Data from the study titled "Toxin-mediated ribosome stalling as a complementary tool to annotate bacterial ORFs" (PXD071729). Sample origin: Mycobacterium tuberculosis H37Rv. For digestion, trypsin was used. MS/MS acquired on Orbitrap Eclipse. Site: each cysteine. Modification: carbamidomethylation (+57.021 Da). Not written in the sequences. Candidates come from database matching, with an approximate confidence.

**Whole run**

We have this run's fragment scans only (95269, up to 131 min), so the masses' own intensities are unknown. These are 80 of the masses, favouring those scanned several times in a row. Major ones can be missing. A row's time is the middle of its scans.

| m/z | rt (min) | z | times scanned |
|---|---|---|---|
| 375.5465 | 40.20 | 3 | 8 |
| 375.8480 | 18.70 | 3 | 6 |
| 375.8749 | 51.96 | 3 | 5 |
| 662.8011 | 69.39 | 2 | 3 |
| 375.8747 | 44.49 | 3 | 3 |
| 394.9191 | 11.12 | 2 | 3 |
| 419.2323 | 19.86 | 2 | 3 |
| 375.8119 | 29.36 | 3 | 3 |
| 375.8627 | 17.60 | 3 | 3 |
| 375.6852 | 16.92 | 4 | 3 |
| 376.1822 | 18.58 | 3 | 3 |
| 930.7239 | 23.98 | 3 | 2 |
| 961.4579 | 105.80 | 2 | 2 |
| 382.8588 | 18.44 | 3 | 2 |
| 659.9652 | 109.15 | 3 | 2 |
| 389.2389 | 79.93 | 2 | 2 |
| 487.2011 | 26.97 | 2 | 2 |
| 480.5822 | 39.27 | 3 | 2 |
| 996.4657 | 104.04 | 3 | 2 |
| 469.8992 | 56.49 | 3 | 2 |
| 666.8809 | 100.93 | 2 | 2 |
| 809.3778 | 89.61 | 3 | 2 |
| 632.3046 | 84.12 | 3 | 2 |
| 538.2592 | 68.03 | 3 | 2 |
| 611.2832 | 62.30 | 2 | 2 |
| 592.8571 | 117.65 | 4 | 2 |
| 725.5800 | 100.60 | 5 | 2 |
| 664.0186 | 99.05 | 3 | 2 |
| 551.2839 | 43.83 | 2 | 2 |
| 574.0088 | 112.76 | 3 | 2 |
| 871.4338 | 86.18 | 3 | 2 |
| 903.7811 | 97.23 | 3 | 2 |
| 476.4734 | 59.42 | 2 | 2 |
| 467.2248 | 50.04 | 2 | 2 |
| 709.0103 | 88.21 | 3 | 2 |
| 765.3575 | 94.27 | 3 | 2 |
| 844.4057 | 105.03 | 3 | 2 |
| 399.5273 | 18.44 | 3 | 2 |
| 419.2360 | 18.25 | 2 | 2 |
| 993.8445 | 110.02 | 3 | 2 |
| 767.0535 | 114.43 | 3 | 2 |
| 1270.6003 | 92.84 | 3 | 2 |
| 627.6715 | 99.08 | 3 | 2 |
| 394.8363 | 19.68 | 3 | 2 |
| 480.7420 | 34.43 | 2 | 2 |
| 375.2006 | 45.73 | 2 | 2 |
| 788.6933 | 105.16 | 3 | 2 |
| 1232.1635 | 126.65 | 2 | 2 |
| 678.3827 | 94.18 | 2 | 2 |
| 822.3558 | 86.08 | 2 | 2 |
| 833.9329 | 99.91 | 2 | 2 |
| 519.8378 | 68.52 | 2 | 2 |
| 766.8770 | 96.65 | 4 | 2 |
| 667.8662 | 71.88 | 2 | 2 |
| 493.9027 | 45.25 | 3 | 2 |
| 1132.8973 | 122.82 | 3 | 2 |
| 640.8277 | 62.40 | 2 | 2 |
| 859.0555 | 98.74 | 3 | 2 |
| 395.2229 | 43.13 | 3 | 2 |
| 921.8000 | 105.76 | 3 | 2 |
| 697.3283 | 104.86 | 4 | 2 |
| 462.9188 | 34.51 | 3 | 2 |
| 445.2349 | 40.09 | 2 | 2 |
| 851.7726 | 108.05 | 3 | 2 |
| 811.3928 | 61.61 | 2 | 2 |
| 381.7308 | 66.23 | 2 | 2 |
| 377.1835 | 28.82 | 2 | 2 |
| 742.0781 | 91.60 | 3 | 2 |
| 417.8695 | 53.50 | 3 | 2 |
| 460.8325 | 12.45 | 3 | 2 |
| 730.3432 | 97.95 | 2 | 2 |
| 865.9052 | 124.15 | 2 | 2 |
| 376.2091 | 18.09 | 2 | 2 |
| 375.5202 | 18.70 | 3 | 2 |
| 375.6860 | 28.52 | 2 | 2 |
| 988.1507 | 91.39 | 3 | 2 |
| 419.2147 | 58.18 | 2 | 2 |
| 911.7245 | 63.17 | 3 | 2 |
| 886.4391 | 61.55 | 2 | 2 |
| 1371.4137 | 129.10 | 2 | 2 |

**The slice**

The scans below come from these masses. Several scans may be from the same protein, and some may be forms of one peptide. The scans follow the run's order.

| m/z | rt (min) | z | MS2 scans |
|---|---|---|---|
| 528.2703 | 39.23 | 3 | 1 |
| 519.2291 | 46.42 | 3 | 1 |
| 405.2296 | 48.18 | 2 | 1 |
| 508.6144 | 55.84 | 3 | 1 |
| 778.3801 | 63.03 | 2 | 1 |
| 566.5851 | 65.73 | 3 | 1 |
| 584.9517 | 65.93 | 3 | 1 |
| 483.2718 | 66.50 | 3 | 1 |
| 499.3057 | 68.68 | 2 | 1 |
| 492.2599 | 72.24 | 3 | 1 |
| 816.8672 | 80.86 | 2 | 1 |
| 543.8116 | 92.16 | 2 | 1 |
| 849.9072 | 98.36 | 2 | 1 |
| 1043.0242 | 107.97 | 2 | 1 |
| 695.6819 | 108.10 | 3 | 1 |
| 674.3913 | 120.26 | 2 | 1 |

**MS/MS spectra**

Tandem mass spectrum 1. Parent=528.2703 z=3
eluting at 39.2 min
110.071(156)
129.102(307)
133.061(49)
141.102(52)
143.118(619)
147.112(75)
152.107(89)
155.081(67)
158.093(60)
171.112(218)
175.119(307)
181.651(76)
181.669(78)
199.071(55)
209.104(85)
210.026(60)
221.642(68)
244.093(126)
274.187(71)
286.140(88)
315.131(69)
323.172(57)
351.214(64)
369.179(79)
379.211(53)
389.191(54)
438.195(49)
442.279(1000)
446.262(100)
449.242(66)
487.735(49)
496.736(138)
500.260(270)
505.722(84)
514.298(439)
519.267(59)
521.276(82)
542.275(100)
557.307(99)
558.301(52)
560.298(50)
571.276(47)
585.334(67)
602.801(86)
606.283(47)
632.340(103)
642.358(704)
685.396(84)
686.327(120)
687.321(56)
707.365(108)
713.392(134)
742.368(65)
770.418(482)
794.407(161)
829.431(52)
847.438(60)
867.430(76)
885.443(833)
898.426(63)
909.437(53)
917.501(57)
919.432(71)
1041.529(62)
Peaks accounted for:
- immonium H, 110.071
- a2+, 143.118
- y1-NH3+, 158.093
- b2+, 171.112
- y1+, 175.119
- y4++, 221.642
- y2+, 274.187
- a4+, 351.214
- b4+, 379.211
- y4+, 442.279
- y8++, 449.242
- y10++, 521.276
- b5+, 542.275
- y5+, 557.307
- b11++, 571.276
- y11++, 602.801
- y6+, 685.396
- b7+, 686.327
- y10+, 1041.529
Shortlist:
1. GLAHYGSPDKDPAVR (confidence 0.99)

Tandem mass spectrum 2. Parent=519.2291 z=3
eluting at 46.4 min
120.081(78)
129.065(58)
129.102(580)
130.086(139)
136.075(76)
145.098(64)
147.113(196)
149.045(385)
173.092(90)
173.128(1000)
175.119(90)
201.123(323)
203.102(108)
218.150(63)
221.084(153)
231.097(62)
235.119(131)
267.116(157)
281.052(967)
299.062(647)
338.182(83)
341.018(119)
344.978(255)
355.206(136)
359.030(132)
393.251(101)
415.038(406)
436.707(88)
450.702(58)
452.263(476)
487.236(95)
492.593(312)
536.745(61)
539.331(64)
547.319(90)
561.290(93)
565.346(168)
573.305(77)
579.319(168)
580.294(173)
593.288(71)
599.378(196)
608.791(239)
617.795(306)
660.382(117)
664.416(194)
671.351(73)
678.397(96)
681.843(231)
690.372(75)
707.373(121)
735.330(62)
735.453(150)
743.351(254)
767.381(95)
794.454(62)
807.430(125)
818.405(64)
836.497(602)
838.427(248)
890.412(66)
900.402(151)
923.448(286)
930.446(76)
Peaks accounted for:
- immonium Y, 136.075
- y1+, 175.119
- y5+, 573.305
- y7+, 767.381
- y8+, 930.446
Shortlist:
1. SSSTMMYGHVDSPR selected as M+1 (confidence 0.50)
2. other (confidence 0.50)

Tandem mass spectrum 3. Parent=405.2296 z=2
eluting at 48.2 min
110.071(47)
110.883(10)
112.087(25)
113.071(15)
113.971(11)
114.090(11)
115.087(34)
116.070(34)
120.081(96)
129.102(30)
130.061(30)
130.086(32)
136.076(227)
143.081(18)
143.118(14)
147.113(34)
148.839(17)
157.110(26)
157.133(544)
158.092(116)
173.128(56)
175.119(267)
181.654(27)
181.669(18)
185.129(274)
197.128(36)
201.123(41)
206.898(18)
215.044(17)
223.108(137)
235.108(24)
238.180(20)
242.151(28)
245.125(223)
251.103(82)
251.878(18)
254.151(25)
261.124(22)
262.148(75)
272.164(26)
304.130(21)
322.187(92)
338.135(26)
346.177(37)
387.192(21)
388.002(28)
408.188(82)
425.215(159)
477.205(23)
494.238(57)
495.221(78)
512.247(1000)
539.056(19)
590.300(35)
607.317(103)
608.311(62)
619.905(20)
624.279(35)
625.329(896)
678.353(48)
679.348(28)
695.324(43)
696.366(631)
Peaks accounted for:
- immonium R-NH3, 112.087
- immonium Y, 136.076
- y1-H2O+, 157.110
- a2+, 157.133
- y1-NH3+, 158.092
- int. IS-CO, 173.128
- y1+, 175.119
- b2+, 185.129
- int. IS, 201.123
- int. SY-CO, 223.108
- y2-NH3+, 245.125
- int. SY, 251.103
- y2+, 262.148
- int. SYS, 338.135
- y3-NH3+, 408.188
- y3+, 425.215
- y4-H2O+, 494.238
- y4-NH3+, 495.221
- y4+, 512.247
- y5-H2O+, 607.317
- y5+, 625.329
- y6-H2O+, 678.353
- y6+, 696.366
Shortlist:
1. LAISYSR (confidence 0.99)

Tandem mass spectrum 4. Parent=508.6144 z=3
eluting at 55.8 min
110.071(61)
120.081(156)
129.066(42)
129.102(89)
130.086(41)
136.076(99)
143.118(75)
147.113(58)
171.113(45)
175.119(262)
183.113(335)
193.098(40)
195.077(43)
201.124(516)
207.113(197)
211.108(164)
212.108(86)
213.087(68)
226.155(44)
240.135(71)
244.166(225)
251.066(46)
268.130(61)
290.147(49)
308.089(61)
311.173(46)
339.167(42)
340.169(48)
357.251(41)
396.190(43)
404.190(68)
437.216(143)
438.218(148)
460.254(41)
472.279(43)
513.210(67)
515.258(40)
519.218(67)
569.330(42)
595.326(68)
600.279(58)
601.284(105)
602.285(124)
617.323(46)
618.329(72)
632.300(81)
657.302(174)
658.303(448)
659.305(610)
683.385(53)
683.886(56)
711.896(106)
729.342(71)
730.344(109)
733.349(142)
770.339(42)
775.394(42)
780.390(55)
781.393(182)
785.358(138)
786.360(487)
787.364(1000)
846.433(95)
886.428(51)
Peaks accounted for:
- y1+, 175.119
- y2+, 290.147
- y5+, 515.258
- y13++, 683.385
- y13++ iso1, 683.886
- y14++, 711.896
Shortlist:
1. TGGNTVRPLLAGPDR (confidence 0.90)
Looks chimeric with: AVLTLDGGDR, 2+, precursor 508.77. Ions: b2+ 171.113, y4+ 404.190, y5+ 519.218, y6+ 632.300, y7+ 733.349, y8+ 846.433

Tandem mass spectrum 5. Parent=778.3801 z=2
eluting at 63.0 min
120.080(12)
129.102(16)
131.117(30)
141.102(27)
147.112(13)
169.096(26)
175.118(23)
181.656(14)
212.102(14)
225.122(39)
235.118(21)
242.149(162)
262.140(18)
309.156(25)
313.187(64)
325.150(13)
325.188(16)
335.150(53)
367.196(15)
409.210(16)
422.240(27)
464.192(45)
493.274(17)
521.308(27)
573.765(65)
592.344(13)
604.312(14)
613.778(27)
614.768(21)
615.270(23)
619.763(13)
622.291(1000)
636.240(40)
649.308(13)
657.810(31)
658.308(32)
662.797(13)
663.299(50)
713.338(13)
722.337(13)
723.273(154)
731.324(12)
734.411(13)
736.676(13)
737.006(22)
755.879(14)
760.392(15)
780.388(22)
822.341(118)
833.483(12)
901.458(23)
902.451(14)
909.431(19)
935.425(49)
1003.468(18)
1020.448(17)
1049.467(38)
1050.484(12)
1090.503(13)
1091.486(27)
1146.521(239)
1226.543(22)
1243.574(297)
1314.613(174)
Peaks accounted for:
- int. AP-CO, 141.102
- int. AP, 169.096
- y1+, 175.118
- int. PN, 212.102
- b2-NH3+, 225.122
- b2+, 242.149
- int. PPN, 309.156
- b3+, 313.187
- int. PNL, 325.188
- y2+, 335.150
- int. PPNL, 422.240
- y3+, 464.192
- int. PPNLV, 521.308
- y10++, 573.765
- b6-NH3+, 604.312
- y11-NH3++, 613.778
- y11++, 622.291
- y5+, 636.240
- y12++, 657.810
- y12++ iso1, 658.308
- y6+, 723.273
- y7+, 822.341
- b8+, 833.483
- y8+, 935.425
- y9+, 1049.467
- y10+, 1146.521
- y11-NH3+, 1226.543
- y11+, 1243.574
- y12+, 1314.613
Shortlist:
1. IQAPPNLVSGDECR (confidence 0.99)

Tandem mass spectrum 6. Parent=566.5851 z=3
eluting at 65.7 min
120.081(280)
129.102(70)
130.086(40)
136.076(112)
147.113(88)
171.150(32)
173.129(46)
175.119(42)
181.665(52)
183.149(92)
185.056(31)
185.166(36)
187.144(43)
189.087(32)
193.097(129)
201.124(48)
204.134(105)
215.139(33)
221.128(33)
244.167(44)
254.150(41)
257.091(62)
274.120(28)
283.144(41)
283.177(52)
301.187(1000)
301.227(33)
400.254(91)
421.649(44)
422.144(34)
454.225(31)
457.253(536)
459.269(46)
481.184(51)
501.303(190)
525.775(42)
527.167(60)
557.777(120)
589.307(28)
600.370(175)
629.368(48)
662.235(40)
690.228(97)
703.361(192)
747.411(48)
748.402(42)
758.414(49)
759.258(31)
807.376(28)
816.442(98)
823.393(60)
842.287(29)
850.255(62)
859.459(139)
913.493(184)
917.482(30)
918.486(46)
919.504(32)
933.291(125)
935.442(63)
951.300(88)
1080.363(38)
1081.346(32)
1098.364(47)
Peaks accounted for:
- immonium F, 120.081
- y1-H2O+, 129.102
- y1-NH3+, 130.086
- immonium Y, 136.076
- y1+, 147.113
- int. VT-CO, 173.129
- int. VT, 201.124
- y2+, 204.134
- int. VPG, 254.150
- y3-H2O+, 283.177
- y3+, 301.187
- y4+, 400.254
- y5+, 501.303
- b4+, 527.167
- y6+, 600.370
- a5+, 662.235
- b5+, 690.228
- b6+, 850.255
- b7-H2O+, 933.291
- b7+, 951.300
- b8-H2O+, 1080.363
- b8-NH3+, 1081.346
- b8+, 1098.364
Shortlist:
1. DNCHYCTFVTVPGK (confidence 0.99)

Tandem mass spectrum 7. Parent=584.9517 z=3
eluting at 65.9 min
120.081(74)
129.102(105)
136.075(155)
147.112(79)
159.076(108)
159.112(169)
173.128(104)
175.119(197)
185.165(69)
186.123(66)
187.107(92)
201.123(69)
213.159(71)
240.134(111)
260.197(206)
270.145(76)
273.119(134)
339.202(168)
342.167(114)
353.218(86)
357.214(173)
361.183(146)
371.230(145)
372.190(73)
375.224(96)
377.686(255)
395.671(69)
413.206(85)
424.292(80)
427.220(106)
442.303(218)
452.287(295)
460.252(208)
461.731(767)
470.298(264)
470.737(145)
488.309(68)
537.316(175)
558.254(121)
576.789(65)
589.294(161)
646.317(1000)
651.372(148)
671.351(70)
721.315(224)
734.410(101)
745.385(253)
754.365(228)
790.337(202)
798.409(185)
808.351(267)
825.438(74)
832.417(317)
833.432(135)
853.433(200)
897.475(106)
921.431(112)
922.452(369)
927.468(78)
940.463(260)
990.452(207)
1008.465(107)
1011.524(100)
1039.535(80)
Peaks accounted for:
- immonium Y, 136.075
- y1+, 175.119
- b2+, 186.123
- y2-NH3+, 273.119
- int. LSVG, 357.214
- y3+, 361.183
- b4+, 372.190
- b8-H2O++, 395.671
- y4+, 460.252
- b6+, 558.254
- y5+, 589.294
- y6+, 646.317
- b7+, 721.315
- y7+, 745.385
- b8-H2O+, 790.337
- b8+, 808.351
- y8+, 832.417
- b9+, 921.431
- b10-H2O+, 990.452
- b10+, 1008.465
Shortlist:
1. KGDADAYSLSVGEVADR (confidence 0.99)

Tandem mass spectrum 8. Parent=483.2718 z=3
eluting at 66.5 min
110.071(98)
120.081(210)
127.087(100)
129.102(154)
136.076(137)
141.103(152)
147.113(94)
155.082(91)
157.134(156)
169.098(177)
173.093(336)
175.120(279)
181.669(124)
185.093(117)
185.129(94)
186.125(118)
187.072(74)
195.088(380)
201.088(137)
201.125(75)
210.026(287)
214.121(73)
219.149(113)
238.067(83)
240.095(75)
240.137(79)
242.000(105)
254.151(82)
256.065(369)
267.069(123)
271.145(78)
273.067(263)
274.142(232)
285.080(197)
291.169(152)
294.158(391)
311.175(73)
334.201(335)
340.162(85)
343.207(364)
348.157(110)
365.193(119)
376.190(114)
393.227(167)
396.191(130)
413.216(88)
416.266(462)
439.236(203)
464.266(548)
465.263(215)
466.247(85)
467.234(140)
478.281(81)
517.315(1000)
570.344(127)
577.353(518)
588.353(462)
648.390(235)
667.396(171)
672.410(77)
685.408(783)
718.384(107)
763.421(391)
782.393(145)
Peaks accounted for:
- immonium H, 110.071
- int. PA-CO, 141.103
- int. AT-H2O, 155.082
- int. AL-CO, 157.134
- int. PA, 169.098
- int. AT, 173.093
- y1+, 175.120
- int. AL, 185.129
- int. AD, 187.072
- b2+, 195.088
- b3+, 294.158
- y7-H2O++, 334.201
- y7++, 343.207
- b4+, 393.227
- y4+, 416.266
- b5+, 464.266
- y5+, 517.315
- y6-H2O+, 570.344
- b6+, 577.353
- y6+, 588.353
- b7+, 648.390
- y7-H2O+, 667.396
- y7+, 685.408
- b8+, 763.421
Shortlist:
1. GHVVALADPATGLAR (confidence 0.99)

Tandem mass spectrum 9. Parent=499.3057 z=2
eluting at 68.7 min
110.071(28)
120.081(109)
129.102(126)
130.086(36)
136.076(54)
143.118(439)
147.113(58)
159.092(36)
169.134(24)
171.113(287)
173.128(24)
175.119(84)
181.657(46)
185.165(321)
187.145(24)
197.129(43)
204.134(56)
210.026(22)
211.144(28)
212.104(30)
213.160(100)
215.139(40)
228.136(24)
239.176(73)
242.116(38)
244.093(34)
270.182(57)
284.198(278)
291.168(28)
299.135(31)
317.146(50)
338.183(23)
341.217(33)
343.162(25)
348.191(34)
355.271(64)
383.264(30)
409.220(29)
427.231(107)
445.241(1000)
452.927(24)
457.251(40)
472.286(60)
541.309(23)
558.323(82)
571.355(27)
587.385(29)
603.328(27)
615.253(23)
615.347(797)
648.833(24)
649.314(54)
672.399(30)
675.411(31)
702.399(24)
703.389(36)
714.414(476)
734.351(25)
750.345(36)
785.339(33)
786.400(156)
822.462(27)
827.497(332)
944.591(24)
Peaks accounted for:
- y1-H2O+, 129.102
- y1-NH3+, 130.086
- a2+, 143.118
- y1+, 147.113
- b2+, 171.113
- int. VL-CO, 185.165
- y2+, 204.134
- int. LP, 211.144
- int. VL, 213.160
- int. PGS, 242.116
- int. LVG, 270.182
- b3+, 284.198
- y3+, 291.168
- int. PGSG, 299.135
- y4+, 348.191
- a4+, 355.271
- b4+, 383.264
- y5-H2O+, 427.231
- y5+, 445.241
- y6+, 558.323
- y7+, 615.347
- y8+, 714.414
- y9+, 827.497
Shortlist:
1. AVLVGLPGSGK (confidence 0.99)

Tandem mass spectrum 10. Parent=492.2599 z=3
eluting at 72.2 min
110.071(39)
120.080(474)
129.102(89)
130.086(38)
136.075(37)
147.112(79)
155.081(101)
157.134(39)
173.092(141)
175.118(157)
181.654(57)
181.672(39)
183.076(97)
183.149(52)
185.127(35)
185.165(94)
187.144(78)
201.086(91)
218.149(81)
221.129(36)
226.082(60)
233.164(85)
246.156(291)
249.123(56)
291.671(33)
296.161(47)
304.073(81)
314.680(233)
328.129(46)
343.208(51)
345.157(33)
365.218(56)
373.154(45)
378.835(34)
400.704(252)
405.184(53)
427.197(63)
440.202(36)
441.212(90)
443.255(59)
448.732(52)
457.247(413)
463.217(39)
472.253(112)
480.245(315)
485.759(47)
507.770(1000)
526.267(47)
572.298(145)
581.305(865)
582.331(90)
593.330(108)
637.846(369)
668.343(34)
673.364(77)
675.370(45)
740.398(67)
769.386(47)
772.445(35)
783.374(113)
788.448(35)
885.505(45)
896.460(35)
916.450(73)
Peaks accounted for:
- immonium F, 120.080
- int. AL-CO, 157.134
- a2+, 173.092
- y1+, 175.118
- b2-H2O+, 183.076
- int. AL, 185.127
- b2+, 201.086
- int. FT-CO, 221.129
- y2+, 246.156
- int. FT, 249.123
- b3-H2O+, 296.161
- y5++, 314.680
- y7++, 400.704
- y8-NH3++, 448.732
- y8++, 457.247
- y4+, 472.253
- y9++, 507.770
- y10-H2O++, 572.298
- y10++, 581.305
- y11++, 637.846
- y12++, 673.364
- b6+, 675.370
- y7-NH3+, 783.374
- y8-NH3+, 896.460
Shortlist:
1. EALFTLGDRPEAR (confidence 0.99)

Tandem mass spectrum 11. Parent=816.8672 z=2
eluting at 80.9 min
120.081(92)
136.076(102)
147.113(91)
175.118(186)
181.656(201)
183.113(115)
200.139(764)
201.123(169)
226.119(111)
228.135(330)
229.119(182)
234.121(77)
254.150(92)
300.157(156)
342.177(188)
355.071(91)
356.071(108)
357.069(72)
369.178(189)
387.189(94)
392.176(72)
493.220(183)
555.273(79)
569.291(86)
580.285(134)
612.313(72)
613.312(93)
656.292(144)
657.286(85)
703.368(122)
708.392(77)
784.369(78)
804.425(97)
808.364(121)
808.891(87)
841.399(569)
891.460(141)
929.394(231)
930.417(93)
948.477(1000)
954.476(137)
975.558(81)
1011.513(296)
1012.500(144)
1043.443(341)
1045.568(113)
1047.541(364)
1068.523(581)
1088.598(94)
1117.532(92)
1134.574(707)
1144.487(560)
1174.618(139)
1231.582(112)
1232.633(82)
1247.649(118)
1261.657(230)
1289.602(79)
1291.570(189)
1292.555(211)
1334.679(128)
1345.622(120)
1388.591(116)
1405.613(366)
Peaks accounted for:
- immonium F, 120.081
- immonium Y, 136.076
- y1+, 175.118
- a2+, 200.139
- b2+, 228.135
- b3+, 342.177
- y3+, 392.176
- y4+, 493.220
- y5+, 656.292
- precursor-NH3++, 808.364
- y7+, 929.394
- y8+, 1043.443
- y9+, 1144.487
- y10+, 1291.570
- y11-NH3+, 1388.591
- y11+, 1405.613
Shortlist:
1. NINFTNICYTGCR (confidence 0.99)
Looks chimeric with: DLASLSVGSTGELTQR, 2+, precursor 817.42. Ions: b2+ 229.119, b3+ 300.157, b4+ 387.189, y7+ 804.425, y8+ 891.460, y9+ 948.477, y10+ 1047.541, y11+ 1134.574

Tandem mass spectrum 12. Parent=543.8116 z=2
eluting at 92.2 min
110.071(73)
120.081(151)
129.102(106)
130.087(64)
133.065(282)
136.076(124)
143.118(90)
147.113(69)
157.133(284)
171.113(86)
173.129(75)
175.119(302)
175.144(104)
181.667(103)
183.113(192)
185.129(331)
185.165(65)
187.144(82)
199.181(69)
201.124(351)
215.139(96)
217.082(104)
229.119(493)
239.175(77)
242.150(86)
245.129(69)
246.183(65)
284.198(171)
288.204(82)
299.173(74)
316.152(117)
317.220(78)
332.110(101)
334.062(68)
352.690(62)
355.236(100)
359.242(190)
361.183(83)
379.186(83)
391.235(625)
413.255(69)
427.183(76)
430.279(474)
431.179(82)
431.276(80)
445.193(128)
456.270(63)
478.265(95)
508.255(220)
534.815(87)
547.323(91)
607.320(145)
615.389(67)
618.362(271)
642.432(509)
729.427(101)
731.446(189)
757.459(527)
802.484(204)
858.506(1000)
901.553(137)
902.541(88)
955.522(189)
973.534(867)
Peaks accounted for:
- y1+, 175.119
- a2+, 201.124
- int. DT, 217.082
- b2+, 229.119
- y2+, 288.204
- int. TDV, 316.152
- int. DTD, 332.110
- y3+, 359.242
- y4-NH3+, 413.255
- b4-H2O+, 427.183
- y4+, 430.279
- int. DTDV, 431.179
- b4+, 445.193
- y9-H2O++, 478.265
- y6+, 642.432
- y7+, 757.459
- y8+, 858.506
- y9-H2O+, 955.522
- y9+, 973.534
Shortlist:
1. IDTDVLAALR (confidence 0.99)
Looks chimeric with: IAVAIAGVPFK, 2+, precursor 543.34. Ions: y1+ 147.113, b2+ 185.129, b3+ 284.198, b4+ 355.236, y3+ 391.235, y5+ 547.323, y6+ 618.362, y7+ 731.446, y8+ 802.484, y9+ 901.553

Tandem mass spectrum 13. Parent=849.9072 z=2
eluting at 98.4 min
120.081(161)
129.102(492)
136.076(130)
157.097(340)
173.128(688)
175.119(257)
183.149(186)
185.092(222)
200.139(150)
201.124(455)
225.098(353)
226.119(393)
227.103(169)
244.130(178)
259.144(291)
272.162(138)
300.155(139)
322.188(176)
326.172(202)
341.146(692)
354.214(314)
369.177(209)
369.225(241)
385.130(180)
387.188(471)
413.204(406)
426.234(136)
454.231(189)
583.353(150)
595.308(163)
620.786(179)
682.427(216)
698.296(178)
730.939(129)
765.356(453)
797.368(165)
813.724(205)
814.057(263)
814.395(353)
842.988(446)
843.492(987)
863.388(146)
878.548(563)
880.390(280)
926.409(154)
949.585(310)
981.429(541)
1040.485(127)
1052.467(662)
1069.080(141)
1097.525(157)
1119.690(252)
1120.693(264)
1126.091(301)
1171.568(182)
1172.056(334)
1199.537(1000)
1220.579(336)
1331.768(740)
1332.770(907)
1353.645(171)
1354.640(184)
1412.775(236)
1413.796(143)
Peaks accounted for:
- immonium F, 120.081
- a2+, 173.128
- y1+, 175.119
- b2+, 201.124
- b3+, 272.162
- int. IAD, 300.155
- y2+, 322.188
- b4-H2O+, 369.177
- b4+, 387.188
- y6+, 765.356
- y7+, 880.390
- y8+, 981.429
- y9+, 1052.467
- y10+, 1199.537
Shortlist:
1. SIADIFATDGEQEFR (confidence 0.90)
Looks chimeric with: SPLDFTSDPGAKPDGIAPVVLTPPR, 3+, precursor 849.79. Ions: b2+ 185.092, y3+ 369.225, b4+ 413.204, y6+ 682.427, y8+ 878.548, y9+ 949.585, y11+ 1119.690, y13+ 1331.768

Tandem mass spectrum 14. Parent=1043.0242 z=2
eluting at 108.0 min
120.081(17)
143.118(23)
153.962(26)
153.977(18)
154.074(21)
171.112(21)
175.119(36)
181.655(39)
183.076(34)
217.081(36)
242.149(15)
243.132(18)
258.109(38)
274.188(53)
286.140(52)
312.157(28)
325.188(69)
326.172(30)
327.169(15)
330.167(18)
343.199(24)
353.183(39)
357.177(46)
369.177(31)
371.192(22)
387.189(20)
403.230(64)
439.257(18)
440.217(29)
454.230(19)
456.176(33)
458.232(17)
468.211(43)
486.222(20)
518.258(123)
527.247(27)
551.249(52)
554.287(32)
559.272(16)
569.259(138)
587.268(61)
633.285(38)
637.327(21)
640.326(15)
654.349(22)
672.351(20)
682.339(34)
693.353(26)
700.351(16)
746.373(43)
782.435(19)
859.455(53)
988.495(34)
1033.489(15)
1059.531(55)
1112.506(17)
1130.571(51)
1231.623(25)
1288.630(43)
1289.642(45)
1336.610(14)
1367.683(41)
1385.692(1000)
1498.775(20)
Peaks accounted for:
- int. GL-CO, 143.118
- int. GL, 171.112
- y1+, 175.119
- b2-H2O+, 183.076
- int. DT, 217.081
- int. AGL, 242.149
- int. EI, 243.132
- b3+, 258.109
- y2+, 274.188
- int. GLD, 286.140
- int. LDT-H2O, 312.157
- int. PGTA, 327.169
- int. LDT, 330.167
- a4+, 343.199
- b4-H2O+, 353.183
- int. AGLD, 357.177
- b4+, 371.192
- int. GLDT, 387.189
- y3+, 403.230
- b5-H2O+, 468.211
- b5+, 486.222
- y4+, 518.258
- int. PGTAAE, 527.247
- a6+, 559.272
- b6-H2O+, 569.259
- b6+, 587.268
- y5+, 633.285
- b7-H2O+, 682.339
- y13++, 693.353
- b7+, 700.351
- y6+, 746.373
- y7+, 859.455
- y8+, 988.495
- y9+, 1059.531
- y10+, 1130.571
- y11+, 1231.623
- y12+, 1288.630
- y12+ iso1, 1289.642
- y13-H2O+, 1367.683
- y13+, 1385.692
- y14+, 1498.775
Shortlist:
1. EAGLDTIPGTAAEILDDEVR (confidence 0.99)

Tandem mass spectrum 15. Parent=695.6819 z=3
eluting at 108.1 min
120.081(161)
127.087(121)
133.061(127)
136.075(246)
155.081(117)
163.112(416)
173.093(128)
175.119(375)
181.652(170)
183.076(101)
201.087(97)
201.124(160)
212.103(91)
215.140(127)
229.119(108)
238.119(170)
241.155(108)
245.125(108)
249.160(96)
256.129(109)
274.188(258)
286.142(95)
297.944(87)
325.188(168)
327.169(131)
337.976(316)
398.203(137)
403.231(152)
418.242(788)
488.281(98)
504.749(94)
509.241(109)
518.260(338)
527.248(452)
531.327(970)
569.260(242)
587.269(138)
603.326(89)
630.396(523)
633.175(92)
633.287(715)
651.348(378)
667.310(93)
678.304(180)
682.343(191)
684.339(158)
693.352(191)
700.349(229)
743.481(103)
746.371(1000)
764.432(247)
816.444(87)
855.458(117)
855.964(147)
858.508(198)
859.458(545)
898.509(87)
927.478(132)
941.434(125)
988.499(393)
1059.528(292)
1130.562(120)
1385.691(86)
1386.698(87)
The same neutral mass as scan 14, in a different charge state and at about the same time. Recurring here: scan 14's y5+, y6+, y7+, y8+, y9+, y10+, y13+ and y13++.
Peaks accounted for:
- int. PG-CO, 127.087
- int. PG, 155.081
- a2+, 173.093
- y1+, 175.119
- b2-H2O+, 183.076
- b2+, 201.087
- int. LD-CO, 201.124
- int. TI, 215.140
- int. LD, 229.119
- int. PGT-H2O, 238.119
- int. PGT, 256.129
- y2+, 274.188
- int. GLD, 286.142
- int. PGTA, 327.169
- int. PGTAA, 398.203
- y3+, 403.231
- y4+, 518.260
- int. PGTAAE, 527.248
- b6-H2O+, 569.260
- b6+, 587.269
- y5+, 633.287
- b7-H2O+, 682.343
- y13-H2O++, 684.339
- y13++, 693.352
- b7+, 700.349
- y6+, 746.371
- y7+, 859.458
- y8+, 988.499
- y9+, 1059.528
- y10+, 1130.562
- y13+, 1385.691
- y13+ iso1, 1386.698
Shortlist:
1. EAGLDTIPGTAAEILDDEVR (confidence 0.99)

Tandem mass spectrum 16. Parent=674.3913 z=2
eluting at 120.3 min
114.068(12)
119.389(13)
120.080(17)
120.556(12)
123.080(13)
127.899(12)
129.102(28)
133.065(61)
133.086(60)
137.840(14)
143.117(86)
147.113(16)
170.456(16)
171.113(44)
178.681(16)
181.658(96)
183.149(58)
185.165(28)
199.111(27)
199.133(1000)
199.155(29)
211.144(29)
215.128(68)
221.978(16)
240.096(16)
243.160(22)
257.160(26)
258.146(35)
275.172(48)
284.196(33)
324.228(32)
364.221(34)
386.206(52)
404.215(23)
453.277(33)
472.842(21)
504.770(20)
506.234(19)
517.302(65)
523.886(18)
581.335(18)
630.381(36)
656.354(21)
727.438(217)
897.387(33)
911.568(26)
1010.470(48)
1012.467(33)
Peaks accounted for: nothing assigned
Shortlist: unidentified

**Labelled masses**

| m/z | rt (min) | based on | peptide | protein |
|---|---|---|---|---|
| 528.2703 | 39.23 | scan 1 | GLAHYGSPDKDPAVR | fbiC |
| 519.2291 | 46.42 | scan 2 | SSSTMMYGHVDSPR selected as M+1 (only a guess) | fbiC, if the peptide is right |
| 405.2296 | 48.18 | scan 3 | LAISYSR | fbiC |
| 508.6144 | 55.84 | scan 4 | TGGNTVRPLLAGPDR | aroK |
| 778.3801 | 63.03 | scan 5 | IQAPPNLVSGDECR | fbiC |
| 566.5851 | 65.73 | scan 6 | DNCHYCTFVTVPGK | fbiC |
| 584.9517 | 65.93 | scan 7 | KGDADAYSLSVGEVADR | fbiC |
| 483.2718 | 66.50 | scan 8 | GHVVALADPATGLAR | fbiC |
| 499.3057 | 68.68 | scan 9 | AVLVGLPGSGK | aroK |
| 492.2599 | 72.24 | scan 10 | EALFTLGDRPEAR | fbiC |
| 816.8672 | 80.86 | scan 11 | NINFTNICYTGCR | fbiC |
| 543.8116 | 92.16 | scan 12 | IDTDVLAALR | fbiC |
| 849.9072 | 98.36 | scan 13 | SIADIFATDGEQEFR | aroK |
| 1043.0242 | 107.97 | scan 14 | EAGLDTIPGTAAEILDDEVR | fbiC |
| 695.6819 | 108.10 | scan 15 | EAGLDTIPGTAAEILDDEVR | fbiC |
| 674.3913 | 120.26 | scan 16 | no label | - |

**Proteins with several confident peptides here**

- Scans 1, 3, 5, 6, 7, 8, 10, 11, 12, 14 and 15: 10 peptides of FO synthase (fbiC, P9WP77). These scans cover residues 82-88, 100-113, 142-154, 227-241, 331-344, 412-426, 491-500, 551-563, 571-587 and 658-677 of its 856 residues. Scan 2 may belong here too.
- Scans 4, 9 and 13: 3 peptides of Shikimate kinase (aroK, P9WPY3). These scans cover residues 5-15, 44-58 and 111-125 of its 176 residues.